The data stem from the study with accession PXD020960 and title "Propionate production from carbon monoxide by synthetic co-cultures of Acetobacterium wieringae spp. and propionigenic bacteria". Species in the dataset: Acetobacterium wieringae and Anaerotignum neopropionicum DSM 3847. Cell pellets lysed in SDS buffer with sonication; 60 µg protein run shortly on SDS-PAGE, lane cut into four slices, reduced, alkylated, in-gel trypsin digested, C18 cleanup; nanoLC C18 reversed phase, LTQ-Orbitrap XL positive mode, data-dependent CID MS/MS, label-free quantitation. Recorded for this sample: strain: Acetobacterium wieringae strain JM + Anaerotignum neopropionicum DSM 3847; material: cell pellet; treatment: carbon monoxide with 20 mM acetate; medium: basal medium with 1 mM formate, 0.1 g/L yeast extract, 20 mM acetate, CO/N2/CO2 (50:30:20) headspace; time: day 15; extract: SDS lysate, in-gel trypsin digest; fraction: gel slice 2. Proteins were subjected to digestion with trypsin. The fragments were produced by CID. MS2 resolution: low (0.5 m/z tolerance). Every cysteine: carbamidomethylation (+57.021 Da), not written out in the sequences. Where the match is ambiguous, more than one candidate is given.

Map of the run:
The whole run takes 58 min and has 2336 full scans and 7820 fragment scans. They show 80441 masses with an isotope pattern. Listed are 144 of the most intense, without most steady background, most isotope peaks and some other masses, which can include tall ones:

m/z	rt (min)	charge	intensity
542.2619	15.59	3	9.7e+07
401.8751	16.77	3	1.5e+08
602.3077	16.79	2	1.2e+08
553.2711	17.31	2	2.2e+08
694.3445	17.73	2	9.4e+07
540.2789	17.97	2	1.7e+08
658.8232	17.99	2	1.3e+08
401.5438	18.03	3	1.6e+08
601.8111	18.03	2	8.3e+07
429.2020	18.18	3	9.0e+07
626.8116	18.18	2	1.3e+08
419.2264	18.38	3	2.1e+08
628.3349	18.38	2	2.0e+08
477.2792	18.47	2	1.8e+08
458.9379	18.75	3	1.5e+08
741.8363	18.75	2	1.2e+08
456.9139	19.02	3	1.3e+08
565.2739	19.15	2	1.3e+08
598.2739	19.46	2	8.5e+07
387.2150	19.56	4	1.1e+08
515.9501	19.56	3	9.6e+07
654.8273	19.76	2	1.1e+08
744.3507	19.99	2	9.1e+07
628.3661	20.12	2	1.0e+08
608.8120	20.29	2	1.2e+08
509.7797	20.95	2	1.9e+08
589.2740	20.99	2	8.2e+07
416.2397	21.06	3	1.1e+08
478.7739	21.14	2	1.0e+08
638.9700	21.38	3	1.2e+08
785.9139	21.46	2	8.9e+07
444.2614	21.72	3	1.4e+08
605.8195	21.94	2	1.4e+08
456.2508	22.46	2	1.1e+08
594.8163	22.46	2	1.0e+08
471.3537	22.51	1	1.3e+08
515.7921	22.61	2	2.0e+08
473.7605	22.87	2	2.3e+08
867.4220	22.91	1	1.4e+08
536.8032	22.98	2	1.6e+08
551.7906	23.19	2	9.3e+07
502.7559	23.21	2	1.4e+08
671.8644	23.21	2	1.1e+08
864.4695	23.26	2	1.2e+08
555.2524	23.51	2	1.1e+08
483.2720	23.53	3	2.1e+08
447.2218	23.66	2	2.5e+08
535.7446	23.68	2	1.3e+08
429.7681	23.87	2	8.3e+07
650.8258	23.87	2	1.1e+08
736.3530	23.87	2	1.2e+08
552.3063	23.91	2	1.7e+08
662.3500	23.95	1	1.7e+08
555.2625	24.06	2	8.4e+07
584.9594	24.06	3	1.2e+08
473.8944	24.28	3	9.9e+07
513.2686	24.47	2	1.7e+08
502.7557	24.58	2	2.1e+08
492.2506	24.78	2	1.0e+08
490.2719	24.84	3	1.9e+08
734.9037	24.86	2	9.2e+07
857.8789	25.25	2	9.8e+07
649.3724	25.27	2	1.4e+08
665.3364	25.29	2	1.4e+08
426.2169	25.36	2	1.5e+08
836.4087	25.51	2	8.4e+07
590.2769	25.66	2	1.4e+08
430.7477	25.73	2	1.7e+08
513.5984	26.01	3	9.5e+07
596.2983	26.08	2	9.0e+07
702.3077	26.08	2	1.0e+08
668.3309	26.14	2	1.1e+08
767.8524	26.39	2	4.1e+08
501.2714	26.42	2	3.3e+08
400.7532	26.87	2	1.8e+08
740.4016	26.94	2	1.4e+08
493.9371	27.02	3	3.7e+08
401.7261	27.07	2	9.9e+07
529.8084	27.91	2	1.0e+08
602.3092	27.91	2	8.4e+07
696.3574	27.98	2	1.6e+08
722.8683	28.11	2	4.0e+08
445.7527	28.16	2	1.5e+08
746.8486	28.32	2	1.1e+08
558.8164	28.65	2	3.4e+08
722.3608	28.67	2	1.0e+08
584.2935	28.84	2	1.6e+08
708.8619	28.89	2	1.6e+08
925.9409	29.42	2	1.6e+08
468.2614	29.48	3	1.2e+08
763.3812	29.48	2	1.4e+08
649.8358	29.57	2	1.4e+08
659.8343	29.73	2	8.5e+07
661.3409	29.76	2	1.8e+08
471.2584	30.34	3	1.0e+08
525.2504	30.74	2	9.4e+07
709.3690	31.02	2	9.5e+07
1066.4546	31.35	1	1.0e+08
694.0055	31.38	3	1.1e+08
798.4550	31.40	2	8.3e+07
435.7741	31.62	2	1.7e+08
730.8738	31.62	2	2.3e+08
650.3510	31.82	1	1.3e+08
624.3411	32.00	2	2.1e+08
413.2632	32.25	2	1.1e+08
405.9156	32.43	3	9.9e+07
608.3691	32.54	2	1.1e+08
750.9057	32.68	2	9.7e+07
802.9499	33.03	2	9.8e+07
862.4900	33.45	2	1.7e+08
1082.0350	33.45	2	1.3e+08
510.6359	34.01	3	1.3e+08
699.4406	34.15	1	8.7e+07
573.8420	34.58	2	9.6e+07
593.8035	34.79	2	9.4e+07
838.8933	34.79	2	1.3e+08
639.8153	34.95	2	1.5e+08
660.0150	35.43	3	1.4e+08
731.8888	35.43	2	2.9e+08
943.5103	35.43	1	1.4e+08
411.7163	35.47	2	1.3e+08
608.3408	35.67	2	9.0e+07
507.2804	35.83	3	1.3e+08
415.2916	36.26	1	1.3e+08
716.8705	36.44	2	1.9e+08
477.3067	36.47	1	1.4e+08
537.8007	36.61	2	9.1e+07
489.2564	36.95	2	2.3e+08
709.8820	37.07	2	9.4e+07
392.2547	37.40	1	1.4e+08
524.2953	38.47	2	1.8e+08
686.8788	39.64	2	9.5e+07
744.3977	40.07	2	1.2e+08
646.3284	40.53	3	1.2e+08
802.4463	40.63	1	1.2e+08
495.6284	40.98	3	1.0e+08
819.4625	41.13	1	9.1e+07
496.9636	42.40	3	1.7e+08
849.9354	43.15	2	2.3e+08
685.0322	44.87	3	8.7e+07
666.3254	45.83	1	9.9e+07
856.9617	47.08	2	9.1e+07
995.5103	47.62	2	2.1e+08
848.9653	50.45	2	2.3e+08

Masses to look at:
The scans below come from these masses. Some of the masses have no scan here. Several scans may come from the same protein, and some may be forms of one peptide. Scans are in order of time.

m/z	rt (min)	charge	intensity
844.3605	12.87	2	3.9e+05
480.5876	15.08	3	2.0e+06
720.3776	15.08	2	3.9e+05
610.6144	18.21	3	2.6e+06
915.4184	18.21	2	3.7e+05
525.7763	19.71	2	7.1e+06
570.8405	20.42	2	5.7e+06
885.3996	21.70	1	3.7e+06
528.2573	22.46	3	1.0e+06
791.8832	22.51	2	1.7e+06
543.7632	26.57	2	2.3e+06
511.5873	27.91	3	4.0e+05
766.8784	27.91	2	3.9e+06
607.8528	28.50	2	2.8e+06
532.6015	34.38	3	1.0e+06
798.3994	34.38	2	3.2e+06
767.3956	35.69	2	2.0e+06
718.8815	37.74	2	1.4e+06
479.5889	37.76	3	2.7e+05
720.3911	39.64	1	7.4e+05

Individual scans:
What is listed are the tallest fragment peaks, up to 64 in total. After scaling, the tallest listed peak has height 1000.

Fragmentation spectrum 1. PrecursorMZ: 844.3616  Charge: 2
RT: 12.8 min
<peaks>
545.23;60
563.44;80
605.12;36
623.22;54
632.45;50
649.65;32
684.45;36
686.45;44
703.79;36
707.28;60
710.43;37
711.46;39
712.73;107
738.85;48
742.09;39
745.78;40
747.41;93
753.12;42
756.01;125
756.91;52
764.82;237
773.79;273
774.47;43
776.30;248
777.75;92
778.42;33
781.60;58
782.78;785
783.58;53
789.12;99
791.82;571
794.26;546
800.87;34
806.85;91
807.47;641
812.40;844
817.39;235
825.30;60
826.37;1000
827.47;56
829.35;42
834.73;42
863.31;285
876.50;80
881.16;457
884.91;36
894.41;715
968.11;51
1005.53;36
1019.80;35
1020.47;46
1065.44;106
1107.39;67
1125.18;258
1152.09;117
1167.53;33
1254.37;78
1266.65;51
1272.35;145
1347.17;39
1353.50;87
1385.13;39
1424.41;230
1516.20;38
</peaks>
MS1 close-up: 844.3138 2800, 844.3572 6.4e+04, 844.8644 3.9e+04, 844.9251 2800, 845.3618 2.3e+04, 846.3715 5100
Rank 1: NTSLM[Oxidation]SGSSPSSNSASAS
Estimated confidence: confident, 99%
Source protein: Outer membrane efflux protein (CLNEO_01580, A0A136WHP3, Anaerotignum neopropionicum)
Assignments: 623.22 y7 | 807.47 y9 | 894.41 y10 | 1125.18 y13 | 1272.35 y14 | 707.28 b7 | 794.26 b8 | 881.16 b9 | 1065.44 b11 | 1353.50 b14 | 1424.41 b15 | 605.12 y7-18 | 789.12 y9-18 | 1107.39 y13-18 | 1254.37 y14-18 | 545.23 b5-18 | 776.30 b8-18 | 863.31 b9-18

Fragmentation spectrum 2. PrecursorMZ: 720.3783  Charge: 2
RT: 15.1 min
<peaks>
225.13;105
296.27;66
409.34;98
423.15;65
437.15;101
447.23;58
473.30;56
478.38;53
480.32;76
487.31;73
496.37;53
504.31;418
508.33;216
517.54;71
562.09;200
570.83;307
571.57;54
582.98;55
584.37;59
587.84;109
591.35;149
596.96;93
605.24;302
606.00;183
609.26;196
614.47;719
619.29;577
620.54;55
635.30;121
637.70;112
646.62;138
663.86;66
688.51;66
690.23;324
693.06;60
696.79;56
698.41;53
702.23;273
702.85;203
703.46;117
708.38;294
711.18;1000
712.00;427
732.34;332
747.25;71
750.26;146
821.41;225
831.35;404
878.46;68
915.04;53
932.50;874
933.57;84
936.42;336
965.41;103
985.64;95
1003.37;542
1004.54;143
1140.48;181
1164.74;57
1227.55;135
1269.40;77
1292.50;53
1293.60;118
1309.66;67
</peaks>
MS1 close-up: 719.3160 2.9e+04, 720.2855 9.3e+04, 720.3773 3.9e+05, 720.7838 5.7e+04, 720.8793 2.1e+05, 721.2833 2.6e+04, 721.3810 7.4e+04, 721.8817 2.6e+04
Rank 1: LVSHATVIDNNEK
Estimated confidence: confident, 99%
Source protein: NAD(+)/NADH kinase (LNN31_03920, A0ABY6HJI3, Acetobacterium wieringae)
Assignments: 504.31 y4 | 619.29 y5 | 732.34 y6 | 831.35 y7 | 932.50 y8 | 1003.37 y9 | 1140.48 y10 | 570.83 y10(2+) | 1227.55 y11 | 614.47 y11(2+) | 663.86 y12(2+) | 437.15 b4 | 508.33 b5 | 609.26 b6 | 708.38 b7 | 821.41 b8 | 936.42 b9 | 1164.74 b11 | 1293.60 b12 | 487.31 y4-17 | 1309.66 y12-17 | 591.35 b6-18 | 480.32 a5 | 711.18 precursor-18(2+) | 933.57 y8 13C | 1004.54 y9 13C

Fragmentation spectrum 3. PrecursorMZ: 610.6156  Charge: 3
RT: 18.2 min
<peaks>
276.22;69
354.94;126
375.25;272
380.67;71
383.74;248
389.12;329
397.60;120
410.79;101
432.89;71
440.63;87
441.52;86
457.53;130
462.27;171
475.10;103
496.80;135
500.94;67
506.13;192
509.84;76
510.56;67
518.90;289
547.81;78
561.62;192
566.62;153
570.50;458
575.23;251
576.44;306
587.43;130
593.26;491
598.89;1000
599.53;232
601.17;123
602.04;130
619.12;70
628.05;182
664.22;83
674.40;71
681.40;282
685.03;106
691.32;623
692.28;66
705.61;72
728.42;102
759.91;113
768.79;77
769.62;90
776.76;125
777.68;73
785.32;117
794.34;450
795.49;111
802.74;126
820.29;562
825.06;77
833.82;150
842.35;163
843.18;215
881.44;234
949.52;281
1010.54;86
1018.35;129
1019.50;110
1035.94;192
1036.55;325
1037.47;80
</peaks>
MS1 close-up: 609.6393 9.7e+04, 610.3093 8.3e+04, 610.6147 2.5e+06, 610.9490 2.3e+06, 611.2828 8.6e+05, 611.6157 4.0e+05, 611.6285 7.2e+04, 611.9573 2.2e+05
Rank 1: FKQNYLSEEDNSNNK
Estimated confidence: confident, 99%
Source protein: Outer membrane efflux protein (CLNEO_01580, A0A136WHP3, Anaerotignum neopropionicum)
Assignments: 375.25 y3 | 462.27 y4 | 576.44 y5 | 691.32 y6 | 820.29 y7 | 410.79 y7(2+) | 949.52 y8 | 475.10 y8(2+) | 1036.55 y9 | 518.90 y9(2+) | 575.23 y10(2+) | 276.22 b2 | 681.40 b5 | 794.34 b6 | 881.44 b7 | 1010.54 b8 | 506.13 b8(2+) | 570.50 b9(2+) | 628.05 b10(2+) | 685.03 b11(2+) | 728.42 b12(2+) | 785.32 b13(2+) | 674.40 y6-17 | 509.84 y9-18(2+) | 768.79 y13-18(2+) | 496.80 b8-18(2+) | 842.35 b14(2+) or y14(2+) | 692.28 y6 13C | 795.49 b6 13C | 1037.47 y9 13C

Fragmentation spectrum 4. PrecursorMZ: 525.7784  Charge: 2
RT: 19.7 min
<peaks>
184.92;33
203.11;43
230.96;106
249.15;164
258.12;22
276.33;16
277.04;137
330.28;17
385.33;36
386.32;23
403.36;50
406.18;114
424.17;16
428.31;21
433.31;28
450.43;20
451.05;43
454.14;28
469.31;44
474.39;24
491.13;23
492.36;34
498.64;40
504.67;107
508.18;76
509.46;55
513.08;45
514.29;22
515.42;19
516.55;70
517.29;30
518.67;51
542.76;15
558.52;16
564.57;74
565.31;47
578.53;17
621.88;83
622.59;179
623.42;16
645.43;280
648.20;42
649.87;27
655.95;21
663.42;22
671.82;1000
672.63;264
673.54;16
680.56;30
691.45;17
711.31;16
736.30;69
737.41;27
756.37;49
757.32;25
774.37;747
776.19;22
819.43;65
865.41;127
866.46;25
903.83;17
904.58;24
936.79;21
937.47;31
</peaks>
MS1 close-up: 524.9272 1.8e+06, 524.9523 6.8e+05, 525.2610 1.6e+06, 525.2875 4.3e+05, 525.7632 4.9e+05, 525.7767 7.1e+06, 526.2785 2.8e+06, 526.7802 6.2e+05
Rank 1: LYEIEQQK
Estimated confidence: confident, 99%
Source protein: Peptide chain release factor 1 (prfA, A0A5D0WP10, Acetobacterium wieringae)
Assignments: 403.36 y3 | 645.43 y5 | 774.37 y6 | 937.47 y7 | 277.04 b2 | 406.18 b3 | 648.20 b5 | 904.58 b7 | 756.37 y6-18 | 249.15 a2

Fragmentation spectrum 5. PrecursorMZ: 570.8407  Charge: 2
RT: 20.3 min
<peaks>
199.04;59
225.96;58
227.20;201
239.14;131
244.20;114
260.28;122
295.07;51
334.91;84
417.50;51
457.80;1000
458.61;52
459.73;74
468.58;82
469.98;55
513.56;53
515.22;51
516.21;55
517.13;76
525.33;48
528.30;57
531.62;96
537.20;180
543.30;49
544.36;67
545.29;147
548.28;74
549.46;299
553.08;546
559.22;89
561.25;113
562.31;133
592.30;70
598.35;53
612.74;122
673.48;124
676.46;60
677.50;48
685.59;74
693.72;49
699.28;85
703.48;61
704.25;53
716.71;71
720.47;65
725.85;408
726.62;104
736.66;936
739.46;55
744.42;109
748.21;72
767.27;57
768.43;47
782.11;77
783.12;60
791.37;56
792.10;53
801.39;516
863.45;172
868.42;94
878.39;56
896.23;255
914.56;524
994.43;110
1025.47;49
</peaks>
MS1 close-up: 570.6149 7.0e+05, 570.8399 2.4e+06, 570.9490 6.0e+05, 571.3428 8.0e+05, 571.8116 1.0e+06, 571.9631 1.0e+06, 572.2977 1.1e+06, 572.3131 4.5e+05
Rank 1: IILGAQQNGVK
Estimated confidence: confident, 99%
Source protein: NAD(+)/NADH kinase (LNN31_03920, A0ABY6HJI3, Acetobacterium wieringae)
Assignments: 545.29 y5 | 673.48 y6 | 744.42 y7 | 801.39 y8 | 914.56 y9 | 457.80 y9(2+) | 227.20 b2 | 528.30 y5-17

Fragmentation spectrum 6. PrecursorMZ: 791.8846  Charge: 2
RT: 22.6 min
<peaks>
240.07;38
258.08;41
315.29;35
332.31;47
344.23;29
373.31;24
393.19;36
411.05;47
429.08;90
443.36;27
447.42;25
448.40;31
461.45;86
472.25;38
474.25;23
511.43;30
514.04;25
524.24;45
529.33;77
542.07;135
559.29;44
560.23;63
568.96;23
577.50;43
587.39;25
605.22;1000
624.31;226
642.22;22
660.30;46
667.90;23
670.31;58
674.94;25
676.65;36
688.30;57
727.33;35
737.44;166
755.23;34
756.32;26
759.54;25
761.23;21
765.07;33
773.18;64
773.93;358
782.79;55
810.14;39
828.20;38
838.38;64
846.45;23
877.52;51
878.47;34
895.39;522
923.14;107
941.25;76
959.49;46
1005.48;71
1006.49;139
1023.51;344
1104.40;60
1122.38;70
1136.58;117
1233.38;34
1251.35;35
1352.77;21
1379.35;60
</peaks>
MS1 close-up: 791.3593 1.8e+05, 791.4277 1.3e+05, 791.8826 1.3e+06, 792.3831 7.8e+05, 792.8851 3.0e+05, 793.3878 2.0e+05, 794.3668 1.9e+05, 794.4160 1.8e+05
Rank 1: ETSEIQGTLYEQGK
Estimated confidence: confident, 99%
Source protein: Outer membrane efflux protein (CLNEO_01580, A0A136WHP3, Anaerotignum neopropionicum)
Assignments: 332.31 y3 | 461.45 y4 | 624.31 y5 | 737.44 y6 | 838.38 y7 | 895.39 y8 | 448.40 y8(2+) | 1023.51 y9 | 1136.58 y10 | 568.96 y10(2+) | 1352.77 y12 | 560.23 b5 | 688.30 b6 | 846.45 b8 | 959.49 b9 | 1122.38 b10 | 877.52 y8-18 | 1005.48 y9-18 | 1006.49 y9-17 | 429.08 b4-18 | 542.07 b5-18 | 670.31 b6-18 | 660.30 a6

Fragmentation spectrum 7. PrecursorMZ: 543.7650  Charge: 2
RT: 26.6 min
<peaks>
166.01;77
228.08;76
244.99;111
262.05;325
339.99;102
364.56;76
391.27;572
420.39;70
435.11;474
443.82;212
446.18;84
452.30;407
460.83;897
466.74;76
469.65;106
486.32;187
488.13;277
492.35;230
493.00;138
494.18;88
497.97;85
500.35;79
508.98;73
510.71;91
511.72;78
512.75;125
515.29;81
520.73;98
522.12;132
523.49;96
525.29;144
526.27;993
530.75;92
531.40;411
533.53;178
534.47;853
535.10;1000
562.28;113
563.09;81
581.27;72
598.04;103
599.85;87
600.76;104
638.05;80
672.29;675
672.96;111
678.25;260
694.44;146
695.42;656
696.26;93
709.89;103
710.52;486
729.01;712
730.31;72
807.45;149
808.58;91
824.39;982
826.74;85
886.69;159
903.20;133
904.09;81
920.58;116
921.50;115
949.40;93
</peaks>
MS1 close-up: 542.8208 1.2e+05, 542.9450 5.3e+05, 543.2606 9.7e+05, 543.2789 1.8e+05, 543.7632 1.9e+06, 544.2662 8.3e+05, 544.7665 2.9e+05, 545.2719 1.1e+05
Rank 1: no reliable match

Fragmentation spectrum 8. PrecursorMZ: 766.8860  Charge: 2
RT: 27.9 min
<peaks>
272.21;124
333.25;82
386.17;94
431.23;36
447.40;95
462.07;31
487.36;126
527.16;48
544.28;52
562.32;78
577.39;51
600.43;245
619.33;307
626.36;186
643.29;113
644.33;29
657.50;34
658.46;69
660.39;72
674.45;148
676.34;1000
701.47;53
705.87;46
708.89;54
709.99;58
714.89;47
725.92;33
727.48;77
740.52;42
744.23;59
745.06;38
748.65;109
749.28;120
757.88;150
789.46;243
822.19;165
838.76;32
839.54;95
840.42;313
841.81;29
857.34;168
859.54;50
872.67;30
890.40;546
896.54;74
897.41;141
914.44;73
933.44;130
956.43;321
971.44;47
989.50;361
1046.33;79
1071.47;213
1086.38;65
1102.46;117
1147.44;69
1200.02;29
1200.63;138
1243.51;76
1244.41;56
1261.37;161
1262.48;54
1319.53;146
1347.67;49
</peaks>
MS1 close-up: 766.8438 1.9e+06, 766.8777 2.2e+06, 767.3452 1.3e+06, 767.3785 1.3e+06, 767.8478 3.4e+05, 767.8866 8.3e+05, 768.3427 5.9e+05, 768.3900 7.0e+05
Rank 1: NVGCIVTLGGDGTNR
Estimated confidence: fairly confident, 90%
Source protein: NAD(+)/NADH kinase (LNN31_03920, A0ABY6HJI3, Acetobacterium wieringae)
Assignments: 447.40 y4 | 562.32 y5 | 619.33 y6 | 676.34 y7 | 789.46 y8 | 890.40 y9 | 989.50 y10 | 1102.46 y11 | 1319.53 y13 | 660.39 y13(2+) | 709.99 y14(2+) | 431.23 b4 | 643.29 b6 | 744.23 b7 | 857.34 b8 | 914.44 b9 | 1086.38 b11 | 272.21 y2-17 | 386.17 y8-18(2+) | 527.16 b5-17 | 626.36 b6-17 | 839.54 b8-18 | 840.42 b8-17 | 896.54 b9-18 | 897.41 b9-17 | 757.88 precursor-18(2+) | 644.33 b6 13C

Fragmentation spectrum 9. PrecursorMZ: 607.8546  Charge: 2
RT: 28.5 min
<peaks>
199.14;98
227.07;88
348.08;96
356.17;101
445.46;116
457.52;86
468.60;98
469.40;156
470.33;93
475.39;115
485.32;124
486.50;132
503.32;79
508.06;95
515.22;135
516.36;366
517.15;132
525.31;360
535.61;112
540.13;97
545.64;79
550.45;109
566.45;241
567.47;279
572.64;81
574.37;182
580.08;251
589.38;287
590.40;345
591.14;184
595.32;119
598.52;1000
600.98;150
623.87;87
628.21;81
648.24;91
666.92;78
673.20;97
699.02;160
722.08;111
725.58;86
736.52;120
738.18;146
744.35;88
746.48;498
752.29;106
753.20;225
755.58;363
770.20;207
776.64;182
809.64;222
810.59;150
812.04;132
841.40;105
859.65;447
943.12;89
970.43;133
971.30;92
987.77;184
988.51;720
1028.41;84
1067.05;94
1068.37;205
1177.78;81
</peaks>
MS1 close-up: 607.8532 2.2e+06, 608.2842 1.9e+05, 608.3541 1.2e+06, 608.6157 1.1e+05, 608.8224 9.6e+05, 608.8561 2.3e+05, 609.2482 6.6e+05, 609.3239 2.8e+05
Rank 1: IIEIETAGQLK
Estimated confidence: confident, 99%
Source protein: NAD(+)/NADH kinase (LNN31_03920, A0ABY6HJI3, Acetobacterium wieringae)
Assignments: 445.46 y4 | 516.36 y5 | 746.48 y7 | 859.65 y8 | 988.51 y9 | 227.07 b2 | 356.17 b3 | 469.40 b4 | 598.52 b5 | 199.14 a2

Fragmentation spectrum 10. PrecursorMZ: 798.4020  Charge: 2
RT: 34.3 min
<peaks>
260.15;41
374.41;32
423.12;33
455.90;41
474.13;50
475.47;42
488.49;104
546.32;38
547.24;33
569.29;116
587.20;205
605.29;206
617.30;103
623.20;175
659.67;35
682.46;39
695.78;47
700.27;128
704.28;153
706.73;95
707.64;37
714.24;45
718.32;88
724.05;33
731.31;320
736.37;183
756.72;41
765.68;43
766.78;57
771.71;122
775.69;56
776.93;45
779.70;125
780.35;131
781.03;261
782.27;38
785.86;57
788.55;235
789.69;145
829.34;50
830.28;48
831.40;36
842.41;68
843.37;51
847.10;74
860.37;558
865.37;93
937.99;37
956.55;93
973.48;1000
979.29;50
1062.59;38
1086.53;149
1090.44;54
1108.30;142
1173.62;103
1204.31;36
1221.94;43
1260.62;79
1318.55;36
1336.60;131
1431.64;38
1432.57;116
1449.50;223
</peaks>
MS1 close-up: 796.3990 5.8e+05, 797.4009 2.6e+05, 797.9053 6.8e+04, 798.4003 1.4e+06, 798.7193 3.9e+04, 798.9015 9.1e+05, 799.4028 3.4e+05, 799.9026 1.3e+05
Rank 1: STFSSIIENENNLK
Estimated confidence: confident, 99%
Source protein: Outer membrane efflux protein (CLNEO_01580, A0A136WHP3, Anaerotignum neopropionicum)
Assignments: 260.15 y2 | 617.30 y5 | 731.31 y6 | 860.37 y7 | 973.48 y8 | 1086.53 y9 | 1173.62 y10 | 587.20 y10(2+) | 1260.62 y11 | 704.28 y12(2+) | 423.12 b4 | 623.20 b6 | 736.37 b7 | 865.37 b8 | 1336.60 b12 | 714.24 y6-17 | 842.41 y7-18 | 605.29 b6-18 | 718.32 b7-18 | 1090.44 b10-18 | 1318.55 b12-18 | 1431.64 b13-18 | 1432.57 b13-17

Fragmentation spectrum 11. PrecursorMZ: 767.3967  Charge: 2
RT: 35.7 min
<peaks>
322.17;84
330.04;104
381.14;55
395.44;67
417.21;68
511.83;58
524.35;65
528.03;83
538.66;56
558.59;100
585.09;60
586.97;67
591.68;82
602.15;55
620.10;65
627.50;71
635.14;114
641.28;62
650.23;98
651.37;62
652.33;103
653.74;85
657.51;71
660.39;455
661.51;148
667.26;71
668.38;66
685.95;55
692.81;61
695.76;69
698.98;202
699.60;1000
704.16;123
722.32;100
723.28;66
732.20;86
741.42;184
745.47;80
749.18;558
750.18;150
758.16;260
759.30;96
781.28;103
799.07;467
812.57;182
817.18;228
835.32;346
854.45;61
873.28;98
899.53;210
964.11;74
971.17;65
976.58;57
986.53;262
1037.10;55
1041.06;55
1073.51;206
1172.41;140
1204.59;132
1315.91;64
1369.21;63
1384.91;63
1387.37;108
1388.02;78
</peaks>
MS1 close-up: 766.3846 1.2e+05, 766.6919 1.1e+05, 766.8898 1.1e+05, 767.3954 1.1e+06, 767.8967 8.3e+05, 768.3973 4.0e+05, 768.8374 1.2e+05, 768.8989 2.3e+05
Rank 1: SEIMSSSIPDIGGIK
Estimated confidence: confident, 99%
Source protein: Peptide chain release factor 1 (prfA, A0A5D0WP10, Acetobacterium wieringae)
Assignments: 602.15 y6 | 699.60 y7 | 812.57 y8 | 899.53 y9 | 986.53 y10 | 1073.51 y11 | 1204.59 y12 | 330.04 b3 | 635.14 b6 | 722.32 b7 | 835.32 b8 | 704.16 b7-18 | 817.18 b8-18 | 758.16 precursor-18(2+)

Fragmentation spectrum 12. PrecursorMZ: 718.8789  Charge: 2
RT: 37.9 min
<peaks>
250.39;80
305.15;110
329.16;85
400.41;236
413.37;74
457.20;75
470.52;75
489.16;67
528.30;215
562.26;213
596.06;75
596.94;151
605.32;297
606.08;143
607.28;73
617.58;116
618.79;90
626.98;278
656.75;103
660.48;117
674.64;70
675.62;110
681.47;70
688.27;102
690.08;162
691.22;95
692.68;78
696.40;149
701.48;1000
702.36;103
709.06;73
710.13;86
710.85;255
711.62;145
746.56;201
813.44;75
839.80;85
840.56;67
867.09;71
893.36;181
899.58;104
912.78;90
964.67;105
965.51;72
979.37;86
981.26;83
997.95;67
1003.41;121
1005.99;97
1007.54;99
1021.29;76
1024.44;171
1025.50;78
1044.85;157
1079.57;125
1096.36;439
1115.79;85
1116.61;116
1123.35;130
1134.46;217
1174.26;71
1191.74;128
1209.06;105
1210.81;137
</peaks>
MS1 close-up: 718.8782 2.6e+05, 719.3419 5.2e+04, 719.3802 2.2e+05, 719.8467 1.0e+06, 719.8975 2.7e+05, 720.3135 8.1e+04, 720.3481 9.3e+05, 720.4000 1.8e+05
Rank 1: AIEVGQQNGFFKV
Estimated confidence: confident, 99%
Source protein: NAD(+)/NADH kinase (LNN31_03920, A0ABY6HJI3, Acetobacterium wieringae)
Assignments: 1024.44 y9 | 562.26 y10(2+) | 626.98 y11(2+) | 413.37 b4 | 470.52 b5 | 1191.74 b11 | 1007.54 y9-17 | 710.13 precursor-18(2+) | 1025.50 y9 13C

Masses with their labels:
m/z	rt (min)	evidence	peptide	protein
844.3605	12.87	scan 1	NTSLM[Oxidation]SGSSPSSNSASAS	Outer membrane efflux protein (A0A136WHP3)
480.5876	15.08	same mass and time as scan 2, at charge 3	LVSHATVIDNNEK	NAD(+)/NADH kinase (A0ABY6HJI3)
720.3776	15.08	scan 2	LVSHATVIDNNEK	NAD(+)/NADH kinase (A0ABY6HJI3)
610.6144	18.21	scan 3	FKQNYLSEEDNSNNK	Outer membrane efflux protein (A0A136WHP3)
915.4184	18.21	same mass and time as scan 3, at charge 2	FKQNYLSEEDNSNNK	Outer membrane efflux protein (A0A136WHP3)
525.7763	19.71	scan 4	LYEIEQQK	prfA
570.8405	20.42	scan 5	IILGAQQNGVK	NAD(+)/NADH kinase (A0ABY6HJI3)
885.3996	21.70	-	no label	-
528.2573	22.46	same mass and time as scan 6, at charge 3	ETSEIQGTLYEQGK	Outer membrane efflux protein (A0A136WHP3)
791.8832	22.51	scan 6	ETSEIQGTLYEQGK	Outer membrane efflux protein (A0A136WHP3)
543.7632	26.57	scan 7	no label	-
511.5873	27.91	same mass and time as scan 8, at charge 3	NVGCIVTLGGDGTNR	NAD(+)/NADH kinase (A0ABY6HJI3)
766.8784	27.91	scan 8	NVGCIVTLGGDGTNR	NAD(+)/NADH kinase (A0ABY6HJI3)
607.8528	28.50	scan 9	IIEIETAGQLK	NAD(+)/NADH kinase (A0ABY6HJI3)
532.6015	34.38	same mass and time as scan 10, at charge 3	STFSSIIENENNLK	Outer membrane efflux protein (A0A136WHP3)
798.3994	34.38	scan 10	STFSSIIENENNLK	Outer membrane efflux protein (A0A136WHP3)
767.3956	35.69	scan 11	SEIMSSSIPDIGGIK	prfA
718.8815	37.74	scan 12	AIEVGQQNGFFKV	NAD(+)/NADH kinase (A0ABY6HJI3)
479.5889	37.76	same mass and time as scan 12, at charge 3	AIEVGQQNGFFKV	NAD(+)/NADH kinase (A0ABY6HJI3)
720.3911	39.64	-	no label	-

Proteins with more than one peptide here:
- Scans 1, 3, 6 and 10: 4 peptides of Outer membrane efflux protein (CLNEO_01580, A0A136WHP3, Anaerotignum neopropionicum). These scans cover residues 137-150, 154-167, 263-277 and 376-393 of its 393 residues.
- Scans 2, 5, 8, 9 and 12: 5 peptides of NAD(+)/NADH kinase (LNN31_03920, A0ABY6HJI3, Acetobacterium wieringae). These scans cover residues 19-31, 38-48, 102-116, 170-180 and 319-331 of its 331 residues.
- Scans 4 and 11: 2 peptides of Peptide chain release factor 1 (prfA, A0A5D0WP10, Acetobacterium wieringae). These scans cover residues 146-160 and 277-284 of its 356 residues.